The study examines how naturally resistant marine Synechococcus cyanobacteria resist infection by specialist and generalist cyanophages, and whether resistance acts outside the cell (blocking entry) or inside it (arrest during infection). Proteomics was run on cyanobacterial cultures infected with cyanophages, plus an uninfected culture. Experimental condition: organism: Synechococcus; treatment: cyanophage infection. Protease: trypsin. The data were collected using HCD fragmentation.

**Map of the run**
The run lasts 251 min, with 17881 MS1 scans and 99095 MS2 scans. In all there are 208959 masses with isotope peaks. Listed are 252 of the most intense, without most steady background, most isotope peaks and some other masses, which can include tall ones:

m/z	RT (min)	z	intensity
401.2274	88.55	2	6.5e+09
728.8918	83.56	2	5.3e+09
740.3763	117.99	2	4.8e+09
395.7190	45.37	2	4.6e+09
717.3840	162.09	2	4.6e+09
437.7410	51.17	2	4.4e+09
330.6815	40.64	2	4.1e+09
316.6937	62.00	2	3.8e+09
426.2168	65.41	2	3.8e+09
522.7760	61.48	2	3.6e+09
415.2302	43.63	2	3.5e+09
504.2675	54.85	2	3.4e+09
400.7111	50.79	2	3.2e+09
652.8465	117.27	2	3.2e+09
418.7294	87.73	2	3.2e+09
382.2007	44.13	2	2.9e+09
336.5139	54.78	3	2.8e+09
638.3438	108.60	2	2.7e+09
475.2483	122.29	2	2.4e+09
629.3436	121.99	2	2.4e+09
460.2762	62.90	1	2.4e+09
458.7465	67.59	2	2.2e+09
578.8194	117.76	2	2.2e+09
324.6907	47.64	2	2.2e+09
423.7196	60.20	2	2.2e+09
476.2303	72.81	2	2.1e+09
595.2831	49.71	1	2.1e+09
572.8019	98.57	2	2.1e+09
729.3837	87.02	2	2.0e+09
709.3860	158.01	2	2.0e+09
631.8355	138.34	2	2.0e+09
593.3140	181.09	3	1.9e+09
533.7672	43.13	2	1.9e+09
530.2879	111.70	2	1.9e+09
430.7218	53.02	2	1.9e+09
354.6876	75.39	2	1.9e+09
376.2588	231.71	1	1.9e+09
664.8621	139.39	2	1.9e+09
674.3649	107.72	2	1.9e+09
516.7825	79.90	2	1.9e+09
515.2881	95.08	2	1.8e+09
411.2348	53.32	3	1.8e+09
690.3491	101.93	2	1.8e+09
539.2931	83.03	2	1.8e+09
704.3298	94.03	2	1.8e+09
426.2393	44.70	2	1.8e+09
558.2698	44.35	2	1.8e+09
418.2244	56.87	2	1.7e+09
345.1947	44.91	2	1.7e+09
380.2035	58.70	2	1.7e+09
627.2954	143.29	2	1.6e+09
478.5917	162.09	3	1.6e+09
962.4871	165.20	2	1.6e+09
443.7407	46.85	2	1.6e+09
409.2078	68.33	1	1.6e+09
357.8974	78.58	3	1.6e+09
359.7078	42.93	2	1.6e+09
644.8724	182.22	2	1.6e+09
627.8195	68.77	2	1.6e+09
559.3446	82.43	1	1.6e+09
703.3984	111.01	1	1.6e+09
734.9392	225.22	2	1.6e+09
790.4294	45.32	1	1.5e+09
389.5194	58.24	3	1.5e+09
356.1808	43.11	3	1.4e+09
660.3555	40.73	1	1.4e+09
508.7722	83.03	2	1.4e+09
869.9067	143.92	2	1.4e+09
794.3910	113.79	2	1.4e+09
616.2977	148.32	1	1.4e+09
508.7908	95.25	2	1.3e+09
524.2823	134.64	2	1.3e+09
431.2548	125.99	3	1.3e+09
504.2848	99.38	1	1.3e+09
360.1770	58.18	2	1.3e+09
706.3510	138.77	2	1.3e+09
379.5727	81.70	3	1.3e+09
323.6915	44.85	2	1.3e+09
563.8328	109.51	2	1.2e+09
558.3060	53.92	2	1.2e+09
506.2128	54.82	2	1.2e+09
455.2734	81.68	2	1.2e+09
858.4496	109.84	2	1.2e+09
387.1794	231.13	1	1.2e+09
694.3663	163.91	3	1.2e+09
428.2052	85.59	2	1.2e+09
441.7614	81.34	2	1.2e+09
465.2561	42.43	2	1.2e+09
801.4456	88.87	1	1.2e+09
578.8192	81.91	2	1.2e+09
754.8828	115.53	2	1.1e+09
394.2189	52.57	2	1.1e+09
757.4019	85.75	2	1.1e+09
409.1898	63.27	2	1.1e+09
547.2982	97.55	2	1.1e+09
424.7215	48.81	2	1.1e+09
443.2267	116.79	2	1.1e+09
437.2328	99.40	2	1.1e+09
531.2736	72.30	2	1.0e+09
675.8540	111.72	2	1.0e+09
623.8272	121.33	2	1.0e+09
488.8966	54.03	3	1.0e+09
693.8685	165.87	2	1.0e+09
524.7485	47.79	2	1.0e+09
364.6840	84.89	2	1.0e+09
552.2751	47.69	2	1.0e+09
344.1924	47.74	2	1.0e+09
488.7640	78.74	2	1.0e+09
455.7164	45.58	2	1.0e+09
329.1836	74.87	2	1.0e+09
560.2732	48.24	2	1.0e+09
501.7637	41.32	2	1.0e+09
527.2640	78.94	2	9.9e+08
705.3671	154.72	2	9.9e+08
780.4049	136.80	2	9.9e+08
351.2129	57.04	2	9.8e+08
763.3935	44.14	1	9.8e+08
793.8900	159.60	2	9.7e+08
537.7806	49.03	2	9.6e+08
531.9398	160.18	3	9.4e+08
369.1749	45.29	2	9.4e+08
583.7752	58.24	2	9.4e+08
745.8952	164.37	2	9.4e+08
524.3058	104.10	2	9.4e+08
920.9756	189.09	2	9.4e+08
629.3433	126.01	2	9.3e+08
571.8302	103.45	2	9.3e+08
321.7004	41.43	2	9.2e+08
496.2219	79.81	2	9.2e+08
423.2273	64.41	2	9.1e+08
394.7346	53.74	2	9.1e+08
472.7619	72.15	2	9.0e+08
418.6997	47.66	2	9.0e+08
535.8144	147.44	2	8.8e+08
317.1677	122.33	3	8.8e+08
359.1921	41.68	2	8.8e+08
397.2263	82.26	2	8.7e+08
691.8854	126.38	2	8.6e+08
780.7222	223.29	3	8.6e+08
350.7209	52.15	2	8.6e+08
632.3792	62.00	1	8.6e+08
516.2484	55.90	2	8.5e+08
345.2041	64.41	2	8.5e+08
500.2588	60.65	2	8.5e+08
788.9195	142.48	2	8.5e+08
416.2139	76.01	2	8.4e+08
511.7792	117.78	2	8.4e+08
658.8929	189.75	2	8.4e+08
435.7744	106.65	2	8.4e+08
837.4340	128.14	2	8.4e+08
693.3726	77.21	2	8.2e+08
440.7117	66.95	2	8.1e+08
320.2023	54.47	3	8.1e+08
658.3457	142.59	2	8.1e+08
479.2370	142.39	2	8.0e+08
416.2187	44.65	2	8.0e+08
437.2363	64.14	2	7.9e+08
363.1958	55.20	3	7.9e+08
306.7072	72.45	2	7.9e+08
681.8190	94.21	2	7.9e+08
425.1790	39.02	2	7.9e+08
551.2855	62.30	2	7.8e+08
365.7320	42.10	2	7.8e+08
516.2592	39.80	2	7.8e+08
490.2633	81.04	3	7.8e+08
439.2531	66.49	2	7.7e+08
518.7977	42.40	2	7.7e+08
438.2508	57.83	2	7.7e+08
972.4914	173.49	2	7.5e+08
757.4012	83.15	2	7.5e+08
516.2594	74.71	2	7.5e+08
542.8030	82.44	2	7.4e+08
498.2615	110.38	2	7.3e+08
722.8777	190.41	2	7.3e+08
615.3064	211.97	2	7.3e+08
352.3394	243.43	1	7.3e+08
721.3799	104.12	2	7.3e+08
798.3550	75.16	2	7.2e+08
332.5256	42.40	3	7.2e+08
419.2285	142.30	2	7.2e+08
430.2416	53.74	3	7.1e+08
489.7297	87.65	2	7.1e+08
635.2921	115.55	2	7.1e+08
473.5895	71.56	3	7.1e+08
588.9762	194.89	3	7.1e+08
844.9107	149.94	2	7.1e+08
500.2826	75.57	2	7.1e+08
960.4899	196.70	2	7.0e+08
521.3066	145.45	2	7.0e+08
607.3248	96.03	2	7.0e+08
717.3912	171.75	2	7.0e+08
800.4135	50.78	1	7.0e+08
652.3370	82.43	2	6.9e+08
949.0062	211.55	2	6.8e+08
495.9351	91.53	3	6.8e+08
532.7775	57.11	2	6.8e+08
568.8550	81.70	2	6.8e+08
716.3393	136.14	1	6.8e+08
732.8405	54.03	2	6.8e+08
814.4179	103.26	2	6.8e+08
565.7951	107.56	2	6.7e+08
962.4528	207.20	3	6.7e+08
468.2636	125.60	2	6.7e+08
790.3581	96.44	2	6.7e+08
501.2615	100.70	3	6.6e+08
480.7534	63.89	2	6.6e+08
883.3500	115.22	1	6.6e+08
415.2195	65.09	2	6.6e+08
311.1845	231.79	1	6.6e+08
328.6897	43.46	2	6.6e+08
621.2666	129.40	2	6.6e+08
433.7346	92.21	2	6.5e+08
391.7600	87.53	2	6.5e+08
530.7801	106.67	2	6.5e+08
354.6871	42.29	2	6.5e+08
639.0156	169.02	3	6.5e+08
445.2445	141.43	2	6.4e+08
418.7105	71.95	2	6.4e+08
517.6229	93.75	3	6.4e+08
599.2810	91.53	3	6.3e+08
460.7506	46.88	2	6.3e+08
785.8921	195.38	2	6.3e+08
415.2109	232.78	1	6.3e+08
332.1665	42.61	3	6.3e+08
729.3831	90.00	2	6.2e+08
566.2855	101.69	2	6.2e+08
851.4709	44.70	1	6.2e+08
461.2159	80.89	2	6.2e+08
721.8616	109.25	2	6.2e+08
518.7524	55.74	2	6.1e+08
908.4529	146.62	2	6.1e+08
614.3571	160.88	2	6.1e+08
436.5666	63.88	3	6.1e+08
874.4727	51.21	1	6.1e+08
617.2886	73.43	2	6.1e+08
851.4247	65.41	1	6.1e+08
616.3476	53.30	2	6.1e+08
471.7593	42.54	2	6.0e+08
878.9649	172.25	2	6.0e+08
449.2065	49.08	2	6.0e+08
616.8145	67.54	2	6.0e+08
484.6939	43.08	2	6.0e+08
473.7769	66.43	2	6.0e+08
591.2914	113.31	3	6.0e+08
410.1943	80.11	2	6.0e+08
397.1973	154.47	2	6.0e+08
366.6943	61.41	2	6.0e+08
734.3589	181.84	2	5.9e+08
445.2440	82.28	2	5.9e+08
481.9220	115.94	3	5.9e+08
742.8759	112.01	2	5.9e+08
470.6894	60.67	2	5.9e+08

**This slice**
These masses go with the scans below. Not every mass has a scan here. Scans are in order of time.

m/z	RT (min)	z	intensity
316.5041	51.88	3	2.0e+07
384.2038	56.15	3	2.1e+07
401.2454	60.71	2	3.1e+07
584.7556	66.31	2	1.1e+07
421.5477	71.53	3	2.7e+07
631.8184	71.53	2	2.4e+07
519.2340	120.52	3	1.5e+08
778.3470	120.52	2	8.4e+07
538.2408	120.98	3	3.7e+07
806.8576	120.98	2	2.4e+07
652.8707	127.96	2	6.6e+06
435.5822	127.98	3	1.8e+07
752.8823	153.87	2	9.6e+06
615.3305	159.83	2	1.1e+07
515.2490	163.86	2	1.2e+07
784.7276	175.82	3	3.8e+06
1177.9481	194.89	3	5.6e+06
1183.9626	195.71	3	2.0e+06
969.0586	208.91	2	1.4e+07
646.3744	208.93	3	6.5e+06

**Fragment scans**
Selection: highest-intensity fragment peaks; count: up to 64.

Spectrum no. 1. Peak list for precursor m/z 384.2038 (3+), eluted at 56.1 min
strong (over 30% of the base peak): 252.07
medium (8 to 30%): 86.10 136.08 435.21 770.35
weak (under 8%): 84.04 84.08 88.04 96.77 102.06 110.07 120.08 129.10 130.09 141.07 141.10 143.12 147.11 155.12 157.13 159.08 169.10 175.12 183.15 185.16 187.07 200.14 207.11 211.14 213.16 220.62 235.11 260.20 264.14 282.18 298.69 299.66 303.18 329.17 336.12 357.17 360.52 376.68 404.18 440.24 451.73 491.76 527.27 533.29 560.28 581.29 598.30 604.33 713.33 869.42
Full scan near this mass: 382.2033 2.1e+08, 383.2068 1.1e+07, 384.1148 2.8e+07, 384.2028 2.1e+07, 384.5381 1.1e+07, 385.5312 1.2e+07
Peptide: APLVGDASHQR 99%
Peak identities: 84.04 imm Q-NH3, 86.10 imm L/I, 88.04 imm D, 110.07 imm H, 141.10 a2, 169.10 b2, 175.12 y1, 220.62 y3++, 264.14 y4++, 282.18 b3, 299.66 y5++, 303.18 y2, 357.17 y6++, 360.52 y10+++, 376.68 y7-H2O++, 435.21 y8++, 440.24 y3, 491.76 y9++, 527.27 y4, 598.30 y5, 713.33 y6, 770.35 y7, 869.42 y8

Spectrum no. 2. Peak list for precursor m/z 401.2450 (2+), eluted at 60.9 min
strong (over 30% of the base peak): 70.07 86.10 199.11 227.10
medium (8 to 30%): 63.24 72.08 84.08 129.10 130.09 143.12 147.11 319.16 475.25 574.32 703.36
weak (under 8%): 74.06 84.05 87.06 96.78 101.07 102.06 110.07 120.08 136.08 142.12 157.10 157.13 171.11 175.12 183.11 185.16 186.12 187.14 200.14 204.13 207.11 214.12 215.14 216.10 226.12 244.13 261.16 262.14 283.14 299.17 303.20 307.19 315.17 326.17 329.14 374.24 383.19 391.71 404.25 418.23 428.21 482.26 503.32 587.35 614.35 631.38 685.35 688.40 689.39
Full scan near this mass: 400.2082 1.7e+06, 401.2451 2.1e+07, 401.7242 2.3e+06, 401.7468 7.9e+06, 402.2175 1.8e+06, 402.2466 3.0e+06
Peptide: ITNVINK 70%
Peak identities: 72.08 imm V, 74.06 imm T, 84.08 imm K-NH3, 86.10 imm L/I, 87.06 imm N, 129.10 y1-H2O, 130.09 y1-NH3, 147.11 y1, 187.14 a2, 215.14 b2, 244.13 y2-NH3, 261.16 y2, 315.17 int. TNV, 374.24 y3, 587.35 y5, 688.40 y6

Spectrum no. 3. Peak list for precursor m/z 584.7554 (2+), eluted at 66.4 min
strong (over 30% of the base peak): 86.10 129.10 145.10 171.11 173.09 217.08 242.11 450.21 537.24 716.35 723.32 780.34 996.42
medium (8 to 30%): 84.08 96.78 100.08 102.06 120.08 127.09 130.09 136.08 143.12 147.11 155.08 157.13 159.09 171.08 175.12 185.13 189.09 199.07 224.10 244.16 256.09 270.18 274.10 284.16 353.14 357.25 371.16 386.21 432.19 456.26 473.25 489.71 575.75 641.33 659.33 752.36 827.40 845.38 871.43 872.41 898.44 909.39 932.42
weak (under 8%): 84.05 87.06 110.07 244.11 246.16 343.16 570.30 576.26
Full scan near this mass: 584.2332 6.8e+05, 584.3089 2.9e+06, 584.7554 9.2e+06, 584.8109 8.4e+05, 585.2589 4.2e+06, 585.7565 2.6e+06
Peptide: ATSEGWSGM[+15.9949]AR 99%
Peak identities: 84.05 imm E-H2O, 102.06 imm E, 145.10 a2, 155.08 b2-H2O, 159.09 imm W, 171.08 int. TS-H2O, 173.09 b2, 175.12 y1, 189.09 int. TS, 199.07 int. SE-H2O, 217.08 int. SE, 242.11 b3-H2O, 244.11 int. GW, 246.16 y2, 256.09 int. SEG-H2O, 274.10 int. SEG, 371.16 b4-H2O, 386.21 y4-CH4SO, 450.21 y4, 473.25 y5-CH4SO, 489.71 y9-H2O++, 537.24 y5, 575.75 parent-H2O++, 659.33 y6-CH4SO, 716.35 y7-CH4SO, 723.32 y6, 780.34 y7, 845.38 y8-CH4SO, 909.39 y8, 932.42 y9-CH4SO, 996.42 y9

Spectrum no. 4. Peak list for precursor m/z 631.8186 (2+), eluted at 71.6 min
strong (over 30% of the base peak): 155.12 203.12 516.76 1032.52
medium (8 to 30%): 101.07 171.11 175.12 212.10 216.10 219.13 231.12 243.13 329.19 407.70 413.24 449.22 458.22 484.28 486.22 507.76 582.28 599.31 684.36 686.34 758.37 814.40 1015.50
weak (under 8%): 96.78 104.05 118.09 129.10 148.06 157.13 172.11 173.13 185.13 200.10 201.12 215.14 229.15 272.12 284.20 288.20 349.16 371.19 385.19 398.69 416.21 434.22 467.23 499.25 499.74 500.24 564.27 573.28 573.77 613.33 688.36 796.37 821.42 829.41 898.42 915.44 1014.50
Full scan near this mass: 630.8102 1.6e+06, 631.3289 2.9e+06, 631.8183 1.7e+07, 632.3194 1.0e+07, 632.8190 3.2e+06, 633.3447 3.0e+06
Peptide: VMPNHHLSQTV 99%
Peak identities: 101.07 imm Q, 104.05 imm M, 118.09 y1, 201.12 y2-H2O, 203.12 a2, 212.10 int. PN, 216.10 int. SQ, 219.13 y2, 231.12 b2, 349.16 int. PNH, 416.21 y4-H2O, 434.22 y4, 486.22 int. PNHH, 507.76 y9-H2O++, 516.76 y9++, 564.27 b10-H2O++, 573.28 b10++, 573.77 y10-NH3++, 582.28 y10++, 599.31 int. PNHHL, 684.36 y6, 686.34 int. PNHHLS, 821.42 y7, 829.41 b7, 898.42 b8-H2O, 1014.50 y9-H2O, 1015.50 y9-NH3, 1032.52 y9

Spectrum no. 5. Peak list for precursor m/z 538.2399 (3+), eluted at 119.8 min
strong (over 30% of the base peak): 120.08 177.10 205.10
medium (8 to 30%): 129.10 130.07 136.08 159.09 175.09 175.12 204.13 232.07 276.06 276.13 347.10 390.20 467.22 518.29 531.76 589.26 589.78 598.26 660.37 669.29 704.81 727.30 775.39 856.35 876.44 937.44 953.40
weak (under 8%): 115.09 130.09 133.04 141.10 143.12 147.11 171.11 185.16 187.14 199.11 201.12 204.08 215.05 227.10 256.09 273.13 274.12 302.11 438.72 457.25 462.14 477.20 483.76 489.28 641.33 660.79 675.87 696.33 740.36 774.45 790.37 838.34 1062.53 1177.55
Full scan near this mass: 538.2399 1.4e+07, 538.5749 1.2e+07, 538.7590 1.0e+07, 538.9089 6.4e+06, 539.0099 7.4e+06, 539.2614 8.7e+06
Peptide: GFAC[+57.0215]DWTDAAKGE[+57.0215]K 70%
Peak identities: 120.08 imm F, 129.10 y1-H2O, 130.09 y1-NH3, 133.04 imm C(cam), 147.11 y1, 159.09 imm W, 177.10 a2, 204.08 int. AC[+57.0215]-CO, 205.10 b2, 232.07 int. AC[+57.0215], 274.12 int. DW-CO, 276.06 int. C[+57.0215]D, 276.13 b3, 302.11 int. DW, 347.10 int. AC[+57.0215]D, 390.20 y3, 438.72 y8++, 462.14 int. C[+57.0215]DW, 518.29 y4, 531.76 y9++, 660.37 y6, 660.79 y11-NH3++, 669.29 y11++, 704.81 y12++, 775.39 y7, 876.44 y8, 1062.53 y9, 1177.55 y10

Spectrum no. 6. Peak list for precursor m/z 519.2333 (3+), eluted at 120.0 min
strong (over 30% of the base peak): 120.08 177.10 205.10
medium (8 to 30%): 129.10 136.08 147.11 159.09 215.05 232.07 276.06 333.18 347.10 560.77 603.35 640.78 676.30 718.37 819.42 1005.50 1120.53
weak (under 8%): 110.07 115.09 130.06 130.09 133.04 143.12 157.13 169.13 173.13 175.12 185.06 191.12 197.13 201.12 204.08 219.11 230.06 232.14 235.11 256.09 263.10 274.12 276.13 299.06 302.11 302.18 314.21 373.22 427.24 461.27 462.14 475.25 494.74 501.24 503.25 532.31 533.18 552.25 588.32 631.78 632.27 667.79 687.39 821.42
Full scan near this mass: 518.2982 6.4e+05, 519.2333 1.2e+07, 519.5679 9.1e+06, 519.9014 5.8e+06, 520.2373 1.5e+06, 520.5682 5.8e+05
Peptide: GFAC[+57.0215]DWTDAAKGEK 99%
Peak identities: 120.08 imm F, 129.10 y1-H2O, 130.09 y1-NH3, 133.04 imm C(cam), 147.11 y1, 159.09 imm W, 177.10 a2, 191.12 int. FA-CO, 204.08 int. AC[+57.0215]-CO, 205.10 b2, 219.11 int. FA, 232.07 int. AC[+57.0215], 274.12 int. DW-CO, 276.06 int. C[+57.0215]D, 276.13 b3, 302.11 int. DW, 302.18 y6++, 333.18 y3, 347.10 int. AC[+57.0215]D, 461.27 y4, 462.14 int. C[+57.0215]DW, 494.74 y9-NH3++, 503.25 y9++, 532.31 y5, 533.18 b5-H2O, 552.25 y10-NH3++, 560.77 y10++, 603.35 y6, 631.78 y11-H2O++, 667.79 y12-NH3++, 676.30 y12++, 718.37 y7, 819.42 y8, 1005.50 y9, 1120.53 y10

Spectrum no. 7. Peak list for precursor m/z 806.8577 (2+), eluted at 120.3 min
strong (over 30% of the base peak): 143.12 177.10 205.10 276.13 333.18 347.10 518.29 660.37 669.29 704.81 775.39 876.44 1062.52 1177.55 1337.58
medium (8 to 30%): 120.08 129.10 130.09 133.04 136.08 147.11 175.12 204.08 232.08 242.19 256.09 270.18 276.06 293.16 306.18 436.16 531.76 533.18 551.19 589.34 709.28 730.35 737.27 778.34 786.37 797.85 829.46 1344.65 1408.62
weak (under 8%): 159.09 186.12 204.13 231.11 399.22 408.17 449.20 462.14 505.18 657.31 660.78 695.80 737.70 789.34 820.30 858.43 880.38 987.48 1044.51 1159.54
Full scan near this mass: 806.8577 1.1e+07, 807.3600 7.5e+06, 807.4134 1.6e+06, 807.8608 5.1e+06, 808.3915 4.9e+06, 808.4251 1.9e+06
Relative to scan 6, the neutral mass is about 57.02 Da heavier. The peaks in common include that scan's b2, b3, y1 and y3. Shifted by that mass: that scan's y4 to 518.29, y5 to 589.34, y6 to 660.37, y7 to 775.39, y8 to 876.44.
Peptide: GFAC[+57.0215]DWTDAAK[+57.0215]GEK 75%
Peak identities: 120.08 imm F, 129.10 y1-H2O, 130.09 y1-NH3, 133.04 imm C(cam), 147.11 y1, 159.09 imm W, 177.10 a2, 204.08 int. AC[+57.0215]-CO, 205.10 b2, 232.08 int. AC[+57.0215], 276.06 int. C[+57.0215]D, 276.13 b3, 333.18 y3, 347.10 int. AC[+57.0215]D, 408.17 a4, 436.16 b4, 462.14 int. C[+57.0215]DW, 518.29 y4, 531.76 y9++, 533.18 b5-H2O, 551.19 b5, 589.34 y5, 660.37 y6, 695.80 y12-H2O++, 704.81 y12++, 709.28 a6, 737.27 b6, 775.39 y7, 778.34 y13++, 797.85 parent-H2O++, 820.30 b7-H2O, 858.43 y8-H2O, 876.44 y8, 1044.51 y9-H2O, 1062.52 y9, 1159.54 y10-H2O, 1177.55 y10, 1408.62 y12

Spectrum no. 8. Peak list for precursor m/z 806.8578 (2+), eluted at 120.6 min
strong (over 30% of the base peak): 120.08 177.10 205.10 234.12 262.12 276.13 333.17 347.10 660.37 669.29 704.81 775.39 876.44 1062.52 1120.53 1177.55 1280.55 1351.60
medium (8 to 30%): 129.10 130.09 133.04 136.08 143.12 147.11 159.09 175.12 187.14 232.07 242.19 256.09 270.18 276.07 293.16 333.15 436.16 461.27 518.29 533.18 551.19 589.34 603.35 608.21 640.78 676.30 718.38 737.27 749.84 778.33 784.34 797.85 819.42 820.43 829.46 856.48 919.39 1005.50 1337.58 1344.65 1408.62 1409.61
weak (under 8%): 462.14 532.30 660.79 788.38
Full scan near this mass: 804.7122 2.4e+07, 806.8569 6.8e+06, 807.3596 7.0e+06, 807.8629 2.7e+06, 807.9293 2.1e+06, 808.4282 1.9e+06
Against scan 6, this peptide measures about 57.02 Da heavier. The peaks in common include scan 6's b2, b3, y1 and y3. Moved by the same mass: scan 6's y4 to 518.29, y5 to 589.34, y6 to 660.37, y7 to 775.39, y8 to 876.44.
Peptide: GFAC[+57.0215]DWTDAAK[+57.0215]GEK 65%; or GFAC[+57.0215]DWTD[+57.0215]AAKGEK 5%
The fragments leave the site open.
Peak identities for the leading candidate: 120.08 imm F, 129.10 y1-H2O, 130.09 y1-NH3, 133.04 imm C(cam), 147.11 y1, 159.09 imm W, 177.10 a2, 205.10 b2, 232.07 int. AC[+57.0215], 276.07 int. C[+57.0215]D, 276.13 b3, 333.17 y3, 347.10 int. AC[+57.0215]D, 436.16 b4, 462.14 int. C[+57.0215]DW, 518.29 y4, 533.18 b5-H2O, 551.19 b5, 589.34 y5, 640.78 b11++, 660.37 y6, 660.79 y11-NH3++, 669.29 b12++, 704.81 y12++, 737.27 b6, 775.39 y7, 778.33 y13++, 797.85 parent-H2O++, 876.44 y8, 1062.52 y9, 1177.55 y10, 1280.55 b11, 1337.58 b12, 1408.62 y12

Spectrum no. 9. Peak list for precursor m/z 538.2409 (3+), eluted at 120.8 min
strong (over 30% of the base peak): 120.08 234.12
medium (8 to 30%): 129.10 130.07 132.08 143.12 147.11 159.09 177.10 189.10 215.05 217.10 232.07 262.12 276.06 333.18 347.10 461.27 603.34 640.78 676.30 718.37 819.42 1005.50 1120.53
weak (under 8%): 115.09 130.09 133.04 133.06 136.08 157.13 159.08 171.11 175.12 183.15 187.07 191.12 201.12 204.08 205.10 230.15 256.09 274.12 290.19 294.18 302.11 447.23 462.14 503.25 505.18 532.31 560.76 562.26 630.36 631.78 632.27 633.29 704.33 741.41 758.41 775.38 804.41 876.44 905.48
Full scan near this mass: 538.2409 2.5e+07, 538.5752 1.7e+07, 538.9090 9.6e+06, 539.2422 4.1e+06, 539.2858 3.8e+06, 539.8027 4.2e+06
Against scan 6, this peptide measures about 57.02 Da heavier. Shared peaks include that scan's y6, y7, y8, y9, y9++, y10, y10++ and y12++. Moved by the same mass: scan 6's b2 to 262.12.
Peptide: [+57.0215]-GFAC[+57.0215]DWTDAAKGEK 65%
Peak identities: 120.08 imm F, 129.10 y1-H2O, 130.09 y1-NH3, 133.04 imm C(cam), 147.11 y1, 159.08 int. DA-CO, 159.09 imm W, 187.07 int. DA, 204.08 int. AC[+57.0215]-CO, 232.07 int. AC[+57.0215], 234.12 a2, 262.12 b2, 274.12 int. DW-CO, 276.06 int. C[+57.0215]D, 302.11 int. DW, 347.10 int. AC[+57.0215]D, 461.27 y4, 462.14 int. C[+57.0215]DW, 503.25 y9++, 532.31 y5, 560.76 y10++, 603.34 y6, 631.78 y11-H2O++, 676.30 y12++, 718.37 y7, 819.42 y8, 1005.50 y9, 1120.53 y10

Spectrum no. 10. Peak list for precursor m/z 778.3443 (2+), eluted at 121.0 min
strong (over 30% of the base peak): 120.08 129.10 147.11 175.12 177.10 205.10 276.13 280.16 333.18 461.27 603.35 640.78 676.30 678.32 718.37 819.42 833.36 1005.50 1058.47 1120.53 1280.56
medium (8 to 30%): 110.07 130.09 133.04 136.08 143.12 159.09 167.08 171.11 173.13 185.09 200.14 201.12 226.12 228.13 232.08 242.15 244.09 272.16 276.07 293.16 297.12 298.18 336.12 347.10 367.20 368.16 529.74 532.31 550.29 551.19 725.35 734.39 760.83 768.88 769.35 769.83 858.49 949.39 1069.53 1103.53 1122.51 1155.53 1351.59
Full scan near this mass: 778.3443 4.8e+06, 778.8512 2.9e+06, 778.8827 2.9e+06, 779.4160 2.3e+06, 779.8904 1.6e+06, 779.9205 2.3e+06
The same neutral mass as scan 6, in a different charge state. Shared peaks include that scan's y4, y5, y6, y7, y8, y9, y10 and y12++.
Peptide: GFAC[+57.0215]DWTDAAKGEK 99%
Peak identities: 120.08 imm F, 129.10 y1-H2O, 130.09 y1-NH3, 133.04 imm C(cam), 147.11 y1, 159.09 imm W, 177.10 a2, 200.14 int. AK, 205.10 b2, 232.08 int. AC[+57.0215], 276.07 int. C[+57.0215]D, 276.13 b3, 333.18 y3, 347.10 int. AC[+57.0215]D, 461.27 y4, 532.31 y5, 551.19 b5, 603.35 y6, 676.30 y12++, 718.37 y7, 769.83 parent-NH3++, 819.42 y8, 1005.50 y9, 1120.53 y10, 1351.59 y12

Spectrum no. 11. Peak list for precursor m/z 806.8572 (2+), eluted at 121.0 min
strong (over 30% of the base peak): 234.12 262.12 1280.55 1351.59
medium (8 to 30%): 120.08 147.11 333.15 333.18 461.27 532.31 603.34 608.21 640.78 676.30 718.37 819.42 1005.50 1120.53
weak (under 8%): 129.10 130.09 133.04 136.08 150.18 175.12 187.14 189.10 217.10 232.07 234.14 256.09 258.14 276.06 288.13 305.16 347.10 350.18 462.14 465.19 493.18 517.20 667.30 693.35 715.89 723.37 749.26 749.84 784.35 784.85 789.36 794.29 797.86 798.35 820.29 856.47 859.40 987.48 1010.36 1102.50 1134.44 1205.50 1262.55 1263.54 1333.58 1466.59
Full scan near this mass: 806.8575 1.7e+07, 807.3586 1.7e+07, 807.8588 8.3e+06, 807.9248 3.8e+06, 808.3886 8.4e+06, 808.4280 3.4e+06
Relative to scan 6, this peptide measures about 57.02 Da heavier. Recurring here: scan 6's y4, y5, y6, y7, y8, y9, y10 and y12++. Shifted by that mass: that scan's b2 to 262.12, b3 to 333.15.
Peptide: [+57.0215]-GFAC[+57.0215]DWTDAAKGEK 85%
Peak identities: 120.08 imm F, 129.10 y1-H2O, 130.09 y1-NH3, 133.04 imm C(cam), 147.11 y1, 232.07 int. AC[+57.0215], 234.12 a2, 258.14 y2-H2O, 262.12 b2, 276.06 int. C[+57.0215]D, 288.13 int. WT, 305.16 a3, 333.15 b3, 333.18 y3, 347.10 int. AC[+57.0215]D, 461.27 y4, 462.14 int. C[+57.0215]DW, 465.19 a4, 493.18 b4, 532.31 y5, 603.34 y6, 608.21 b5, 667.30 y12-H2O++, 676.30 y12++, 718.37 y7, 749.84 y13++, 794.29 b6, 797.86 parent-H2O++, 798.35 parent-NH3++, 819.42 y8, 987.48 y9-H2O, 1005.50 y9, 1010.36 b8, 1120.53 y10, 1134.44 b10-H2O, 1263.54 y11-NH3, 1333.58 y12-H2O, 1351.59 y12, 1466.59 b13

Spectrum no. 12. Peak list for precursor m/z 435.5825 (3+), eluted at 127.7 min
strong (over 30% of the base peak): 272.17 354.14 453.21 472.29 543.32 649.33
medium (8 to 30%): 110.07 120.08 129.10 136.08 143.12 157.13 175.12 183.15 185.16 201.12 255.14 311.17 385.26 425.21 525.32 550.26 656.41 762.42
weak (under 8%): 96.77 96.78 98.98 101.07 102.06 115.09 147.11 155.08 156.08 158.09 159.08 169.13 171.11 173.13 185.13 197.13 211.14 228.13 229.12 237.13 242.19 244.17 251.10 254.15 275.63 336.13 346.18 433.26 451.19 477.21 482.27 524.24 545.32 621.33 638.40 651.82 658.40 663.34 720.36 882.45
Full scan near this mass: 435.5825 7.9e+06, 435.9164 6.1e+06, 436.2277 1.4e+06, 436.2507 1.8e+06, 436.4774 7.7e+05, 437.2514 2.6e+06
Peptide: TDHVPVIASLPR 99%
Peak identities: 110.07 imm H, 157.13 int. IA-CO, 158.09 y1-NH3, 159.08 int. AS, 169.13 int. VP-CO, 173.13 int. SL-CO, 175.12 y1, 183.15 int. LP-CO, 185.13 int. IA, 197.13 int. VP, 201.12 int. SL, 211.14 int. LP, 228.13 y4-NH3++, 237.13 int. HV, 255.14 y2-NH3, 272.17 y2, 275.63 b5++, 336.13 b3-H2O, 354.14 b3, 385.26 y3, 425.21 a4, 433.26 int. HVPV, 453.21 b4, 472.29 y4, 525.32 y5-H2O, 543.32 y5, 550.26 b5, 621.33 a6, 638.40 y6-H2O, 649.33 b6, 656.41 y6, 762.42 b7

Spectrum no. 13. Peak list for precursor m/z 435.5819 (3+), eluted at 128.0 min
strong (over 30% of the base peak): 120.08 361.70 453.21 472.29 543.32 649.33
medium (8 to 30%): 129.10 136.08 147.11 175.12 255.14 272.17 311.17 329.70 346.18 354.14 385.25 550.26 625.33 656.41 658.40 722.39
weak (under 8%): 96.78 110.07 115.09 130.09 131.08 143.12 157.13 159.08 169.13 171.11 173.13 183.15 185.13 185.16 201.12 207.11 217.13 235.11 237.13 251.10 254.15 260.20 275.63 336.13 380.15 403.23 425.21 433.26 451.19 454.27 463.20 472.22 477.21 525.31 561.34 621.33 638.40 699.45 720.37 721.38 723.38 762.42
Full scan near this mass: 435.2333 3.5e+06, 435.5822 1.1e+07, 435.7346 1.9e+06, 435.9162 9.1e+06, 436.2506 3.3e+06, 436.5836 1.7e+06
Same precursor as scan 12 and at about the same time. Recurring here: that scan's b6, b7, y1, y2, y3, y4, y5 and y6.
Peptide: TDHVPVIASLPR 99%
Peak identities: 110.07 imm H, 131.08 int. AS-CO, 157.13 int. IA-CO, 159.08 int. AS, 173.13 int. SL-CO, 175.12 y1, 185.13 int. IA, 201.12 int. SL, 237.13 int. HV, 255.14 y2-NH3, 272.17 y2, 275.63 b5++, 336.13 b3-H2O, 354.14 b3, 385.25 y3, 425.21 a4, 453.21 b4, 454.27 y4-H2O, 472.29 y4, 525.31 y5-H2O, 543.32 y5, 550.26 b5, 621.33 a6, 638.40 y6-H2O, 649.33 b6, 656.41 y6, 762.42 b7

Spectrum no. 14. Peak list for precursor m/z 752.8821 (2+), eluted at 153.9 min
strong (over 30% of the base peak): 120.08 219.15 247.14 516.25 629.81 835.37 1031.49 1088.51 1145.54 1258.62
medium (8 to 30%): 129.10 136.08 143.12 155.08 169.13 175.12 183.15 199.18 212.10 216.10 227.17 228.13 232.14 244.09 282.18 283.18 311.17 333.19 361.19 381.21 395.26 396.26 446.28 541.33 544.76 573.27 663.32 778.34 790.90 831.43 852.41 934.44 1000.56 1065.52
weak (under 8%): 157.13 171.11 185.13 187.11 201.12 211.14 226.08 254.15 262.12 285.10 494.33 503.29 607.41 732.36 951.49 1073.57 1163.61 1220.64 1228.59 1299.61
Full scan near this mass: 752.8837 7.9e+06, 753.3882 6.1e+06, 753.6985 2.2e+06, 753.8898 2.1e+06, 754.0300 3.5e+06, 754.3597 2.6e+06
Peptide: FVIGGPVGDC[+57.0215]GLTGR 99%
Peak identities: 120.08 imm F, 143.12 int. IG-CO, 155.08 int. GP, 171.11 int. IG, 175.12 y1, 212.10 int. GGP, 219.15 a2, 228.13 int. IGG, 232.14 y2, 247.14 b2, 254.15 int. GPV, 311.17 int. GGPV, 333.19 y3, 446.28 y4, 503.29 y5, 516.25 y10++, 544.76 y11++, 573.27 y12++, 629.81 y13++, 663.32 y6, 778.34 y7, 835.37 y8, 934.44 y9, 1031.49 y10, 1088.51 y11, 1145.54 y12, 1258.62 y13

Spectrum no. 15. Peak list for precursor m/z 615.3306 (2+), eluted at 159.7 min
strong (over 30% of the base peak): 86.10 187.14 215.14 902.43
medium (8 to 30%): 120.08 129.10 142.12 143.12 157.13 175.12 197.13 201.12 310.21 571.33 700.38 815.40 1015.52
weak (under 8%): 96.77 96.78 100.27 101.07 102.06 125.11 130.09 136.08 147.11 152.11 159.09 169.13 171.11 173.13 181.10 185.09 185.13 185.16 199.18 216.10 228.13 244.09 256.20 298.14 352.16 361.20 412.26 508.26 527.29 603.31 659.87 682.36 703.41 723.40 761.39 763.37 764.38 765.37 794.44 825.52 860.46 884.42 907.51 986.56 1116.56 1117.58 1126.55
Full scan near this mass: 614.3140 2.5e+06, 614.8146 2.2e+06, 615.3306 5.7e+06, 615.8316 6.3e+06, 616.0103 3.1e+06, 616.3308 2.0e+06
Peptide: LTISDEPIWR 99%
Peak identities: 86.10 imm L/I, 102.06 imm E, 159.09 imm W, 173.13 int. IS-CO, 175.12 y1, 187.14 a2, 197.13 b2-H2O, 201.12 int. IS, 215.14 b2, 310.21 b3-H2O, 361.20 y2, 508.26 y8++, 571.33 y4, 682.36 y5-H2O, 700.38 y5, 815.40 y6, 884.42 y7-H2O, 902.43 y7, 1015.52 y8, 1116.56 y9

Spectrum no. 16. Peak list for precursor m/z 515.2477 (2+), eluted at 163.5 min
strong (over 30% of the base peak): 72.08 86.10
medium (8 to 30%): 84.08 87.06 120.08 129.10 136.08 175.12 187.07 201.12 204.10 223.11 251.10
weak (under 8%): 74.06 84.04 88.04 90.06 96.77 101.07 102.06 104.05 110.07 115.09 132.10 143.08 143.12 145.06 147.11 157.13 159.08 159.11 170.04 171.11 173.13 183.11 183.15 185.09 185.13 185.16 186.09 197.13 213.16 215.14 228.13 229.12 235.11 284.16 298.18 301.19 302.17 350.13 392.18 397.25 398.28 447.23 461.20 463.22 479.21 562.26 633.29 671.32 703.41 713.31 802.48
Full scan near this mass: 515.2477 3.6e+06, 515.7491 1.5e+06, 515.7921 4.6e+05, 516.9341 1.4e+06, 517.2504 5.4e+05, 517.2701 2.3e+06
Peptide: SYLDYAINA 35%; or SYIDYAINA 35%
Mass alone cannot separate the I and L versions.
Peak identities for the leading candidate: 86.10 imm L/I, 87.06 imm N, 88.04 imm D, 90.06 y1, 136.08 imm Y, 157.13 int. AI-CO, 185.13 int. AI, 186.09 y2-H2O, 187.07 y2-NH3, 201.12 int. LD-CO, 204.10 y2, 223.11 a2, 228.13 int. IN, 229.12 int. LD, 235.11 int. YA, 251.10 b2, 350.13 int. DYA, 392.18 int. YLD, 461.20 b4-H2O, 463.22 int. LDYA, 479.21 b4, 713.31 b6

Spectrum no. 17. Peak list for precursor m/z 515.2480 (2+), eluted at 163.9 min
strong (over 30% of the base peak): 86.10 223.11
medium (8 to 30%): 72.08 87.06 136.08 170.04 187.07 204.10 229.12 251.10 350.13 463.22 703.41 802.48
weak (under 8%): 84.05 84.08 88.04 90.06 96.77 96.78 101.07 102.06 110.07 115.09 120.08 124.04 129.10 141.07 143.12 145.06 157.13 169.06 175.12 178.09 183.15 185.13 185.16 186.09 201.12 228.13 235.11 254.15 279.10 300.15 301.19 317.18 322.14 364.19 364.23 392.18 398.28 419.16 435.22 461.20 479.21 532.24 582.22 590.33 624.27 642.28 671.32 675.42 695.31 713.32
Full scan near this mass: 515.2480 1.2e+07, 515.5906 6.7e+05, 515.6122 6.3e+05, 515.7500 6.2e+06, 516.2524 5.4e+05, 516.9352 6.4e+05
Peptide: SYLDYAINA 50%; or SYIDYAINA 50%
Mass alone cannot separate the I and L versions.
Peak identities for the leading candidate: 86.10 imm L/I, 87.06 imm N, 88.04 imm D, 90.06 y1, 136.08 imm Y, 157.13 int. AI-CO, 185.13 int. AI, 186.09 y2-H2O, 187.07 y2-NH3, 201.12 int. LD-CO, 204.10 y2, 223.11 a2, 228.13 int. IN, 229.12 int. LD, 235.11 int. YA, 251.10 b2, 279.10 int. DY, 300.15 y3-NH3, 317.18 y3, 350.13 int. DYA, 364.19 b3, 392.18 int. YLD, 461.20 b4-H2O, 463.22 int. LDYA, 479.21 b4, 624.27 b5-H2O, 642.28 b5, 695.31 b6-H2O, 713.32 b6

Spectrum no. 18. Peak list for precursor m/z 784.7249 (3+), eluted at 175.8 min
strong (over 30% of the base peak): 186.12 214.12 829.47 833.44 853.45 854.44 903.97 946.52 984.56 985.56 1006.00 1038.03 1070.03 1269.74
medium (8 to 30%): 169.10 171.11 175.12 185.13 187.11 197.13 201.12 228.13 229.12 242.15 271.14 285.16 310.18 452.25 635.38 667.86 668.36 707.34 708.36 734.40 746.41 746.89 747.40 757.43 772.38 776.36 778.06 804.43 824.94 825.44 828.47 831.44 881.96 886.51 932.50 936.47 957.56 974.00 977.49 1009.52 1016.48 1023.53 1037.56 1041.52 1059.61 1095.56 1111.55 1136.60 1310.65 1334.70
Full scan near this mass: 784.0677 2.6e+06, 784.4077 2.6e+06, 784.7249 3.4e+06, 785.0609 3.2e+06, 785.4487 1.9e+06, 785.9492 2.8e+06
Peptide: NVGAGM[+15.9949]TGGVTFLLDEGDRVTAR 90%
Peak identities: 175.12 y1, 186.12 a2, 214.12 b2, 228.13 int. VGA, 271.14 b3, 285.16 int. VGAG, 746.89 y13++, 824.94 y15++, 825.44 y15++ iso1, 853.45 y16++, 903.97 y17++, 974.00 y19-CH4SO++, 977.49 y18++, 1006.00 y19++, 1009.52 y20-CH4SO++, 1038.03 y21-CH4SO++, 1041.52 y20++, 1070.03 y21++

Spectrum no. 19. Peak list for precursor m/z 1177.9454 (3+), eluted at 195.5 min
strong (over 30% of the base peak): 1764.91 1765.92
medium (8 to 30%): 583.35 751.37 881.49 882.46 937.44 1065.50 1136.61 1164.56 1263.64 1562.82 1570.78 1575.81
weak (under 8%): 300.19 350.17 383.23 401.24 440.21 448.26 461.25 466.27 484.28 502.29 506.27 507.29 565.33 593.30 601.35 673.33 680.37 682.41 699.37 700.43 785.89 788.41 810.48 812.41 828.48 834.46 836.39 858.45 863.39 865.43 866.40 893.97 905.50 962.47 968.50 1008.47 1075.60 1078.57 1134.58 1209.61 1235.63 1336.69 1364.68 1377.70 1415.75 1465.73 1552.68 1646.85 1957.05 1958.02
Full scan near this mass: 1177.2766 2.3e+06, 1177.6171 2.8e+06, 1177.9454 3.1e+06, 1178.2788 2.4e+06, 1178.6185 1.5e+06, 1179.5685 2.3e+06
Peptide: NLPGQAVMAPVMPAPVAAAVAPAAAEPASPPPAATATR 90%
Peak identities: 448.26 y4, 680.37 b7, 788.41 y17++, 865.43 b9-NH3, 881.49 y9, 882.46 b9, 962.47 b10-NH3, 1078.57 b11, 1136.61 y12, 1209.61 b12, 1336.69 y14, 1377.70 b14, 1575.81 y17, 1646.85 y18, 1957.05 b21

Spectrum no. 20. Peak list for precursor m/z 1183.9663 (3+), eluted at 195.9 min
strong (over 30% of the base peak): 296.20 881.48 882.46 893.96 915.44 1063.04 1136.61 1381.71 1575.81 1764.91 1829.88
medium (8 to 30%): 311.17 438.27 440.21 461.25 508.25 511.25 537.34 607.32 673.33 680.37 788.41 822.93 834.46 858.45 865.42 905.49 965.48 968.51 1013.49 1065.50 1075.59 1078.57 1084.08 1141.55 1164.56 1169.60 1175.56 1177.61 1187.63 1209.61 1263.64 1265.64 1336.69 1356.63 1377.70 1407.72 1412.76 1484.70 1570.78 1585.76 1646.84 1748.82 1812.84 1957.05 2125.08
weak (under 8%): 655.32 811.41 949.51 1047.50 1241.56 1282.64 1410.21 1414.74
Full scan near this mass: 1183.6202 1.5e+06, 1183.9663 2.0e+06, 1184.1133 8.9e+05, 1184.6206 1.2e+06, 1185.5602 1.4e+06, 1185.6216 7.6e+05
Peptide: NLPGQAVMAPVMPAP[+15.9949]VAAAVAPAAAEPASPPPAATATR with an M+2 precursor 80%
Peak identities: 311.17 int. APAA, 440.21 int. PAAAE, 680.37 b7, 788.41 y17++, 811.41 b8, 865.42 b9-NH3, 881.48 y9, 882.46 b9, 968.51 y10, 1078.57 b11, 1136.61 y12, 1177.61 parent-NH3+++, 1209.61 b12, 1265.64 y13, 1336.69 y14, 1377.70 b14, 1407.72 y15, 1575.81 y17, 1646.84 y18

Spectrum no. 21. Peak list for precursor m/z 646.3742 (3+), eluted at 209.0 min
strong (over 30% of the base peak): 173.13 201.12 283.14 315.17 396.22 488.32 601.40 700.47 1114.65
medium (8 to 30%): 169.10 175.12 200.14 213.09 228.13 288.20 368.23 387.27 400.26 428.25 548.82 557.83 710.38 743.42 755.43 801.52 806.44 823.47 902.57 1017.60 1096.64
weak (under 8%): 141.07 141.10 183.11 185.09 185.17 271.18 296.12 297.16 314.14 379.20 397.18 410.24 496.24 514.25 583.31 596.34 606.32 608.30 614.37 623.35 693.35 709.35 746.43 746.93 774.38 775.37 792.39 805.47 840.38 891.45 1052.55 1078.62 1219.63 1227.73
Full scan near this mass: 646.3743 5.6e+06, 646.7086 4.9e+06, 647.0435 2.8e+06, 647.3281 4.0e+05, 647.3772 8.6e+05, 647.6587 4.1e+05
Peptide: SINLPANLPDTTVITVLR 99%
Peak identities: 141.10 int. PA-CO, 169.10 int. PA, 173.13 a2, 175.12 y1, 183.11 b2-H2O, 185.09 int. PD-CO, 200.14 int. IN-CO, 201.12 b2, 213.09 int. PD, 228.13 int. IN, 271.18 y2-NH3, 283.14 int. PAN, 288.20 y2, 296.12 int. PDT-H2O, 297.16 b3-H2O, 314.14 int. PDT, 315.17 b3, 387.27 y3, 396.22 int. NLPA, 400.26 a4, 410.24 b4-H2O, 428.25 b4, 488.32 y4, 514.25 int. PDTTV, 548.82 y10-H2O++, 557.83 y10++, 596.34 b6, 601.40 y5, 608.30 int. PANLPD, 614.37 y11++, 693.35 b7-NH3, 700.47 y6, 710.38 b7, 746.43 y14-H2O++, 746.93 y14-NH3++, 755.43 y14++, 801.52 y7, 806.44 b8-NH3, 823.47 b8, 902.57 y8, 1017.60 y9, 1096.64 y10-H2O, 1114.65 y10, 1219.63 b12-H2O, 1227.73 y11

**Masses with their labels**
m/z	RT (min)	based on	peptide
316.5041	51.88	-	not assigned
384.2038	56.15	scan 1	APLVGDASHQR
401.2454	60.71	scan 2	ITNVINK (uncertain)
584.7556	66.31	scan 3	ATSEGWSGM[+15.9949]AR
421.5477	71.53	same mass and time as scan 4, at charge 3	VMPNHHLSQTV
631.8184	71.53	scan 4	VMPNHHLSQTV
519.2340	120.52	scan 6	GFAC[+57.0215]DWTDAAKGEK
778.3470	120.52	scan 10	GFAC[+57.0215]DWTDAAKGEK
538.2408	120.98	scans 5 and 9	GFAC[+57.0215]DWTDAAKGE[+57.0215]K (uncertain)
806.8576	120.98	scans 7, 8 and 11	[+57.0215]-GFAC[+57.0215]DWTDAAKGEK
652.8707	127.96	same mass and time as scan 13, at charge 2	TDHVPVIASLPR
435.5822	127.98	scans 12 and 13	TDHVPVIASLPR
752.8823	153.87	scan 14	FVIGGPVGDC[+57.0215]GLTGR
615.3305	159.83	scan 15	LTISDEPIWR
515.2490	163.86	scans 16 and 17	SYLDYAINA (I or L uncertain)
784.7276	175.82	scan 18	NVGAGM[+15.9949]TGGVTFLLDEGDRVTAR
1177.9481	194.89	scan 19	NLPGQAVMAPVMPAPVAAAVAPAAAEPASPPPAATATR
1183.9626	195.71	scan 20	NLPGQAVMAPVMPAP[+15.9949]VAAAVAPAAAEPASPPPAATATR with an M+2 precursor (uncertain)
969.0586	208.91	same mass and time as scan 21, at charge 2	SINLPANLPDTTVITVLR
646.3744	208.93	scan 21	SINLPANLPDTTVITVLR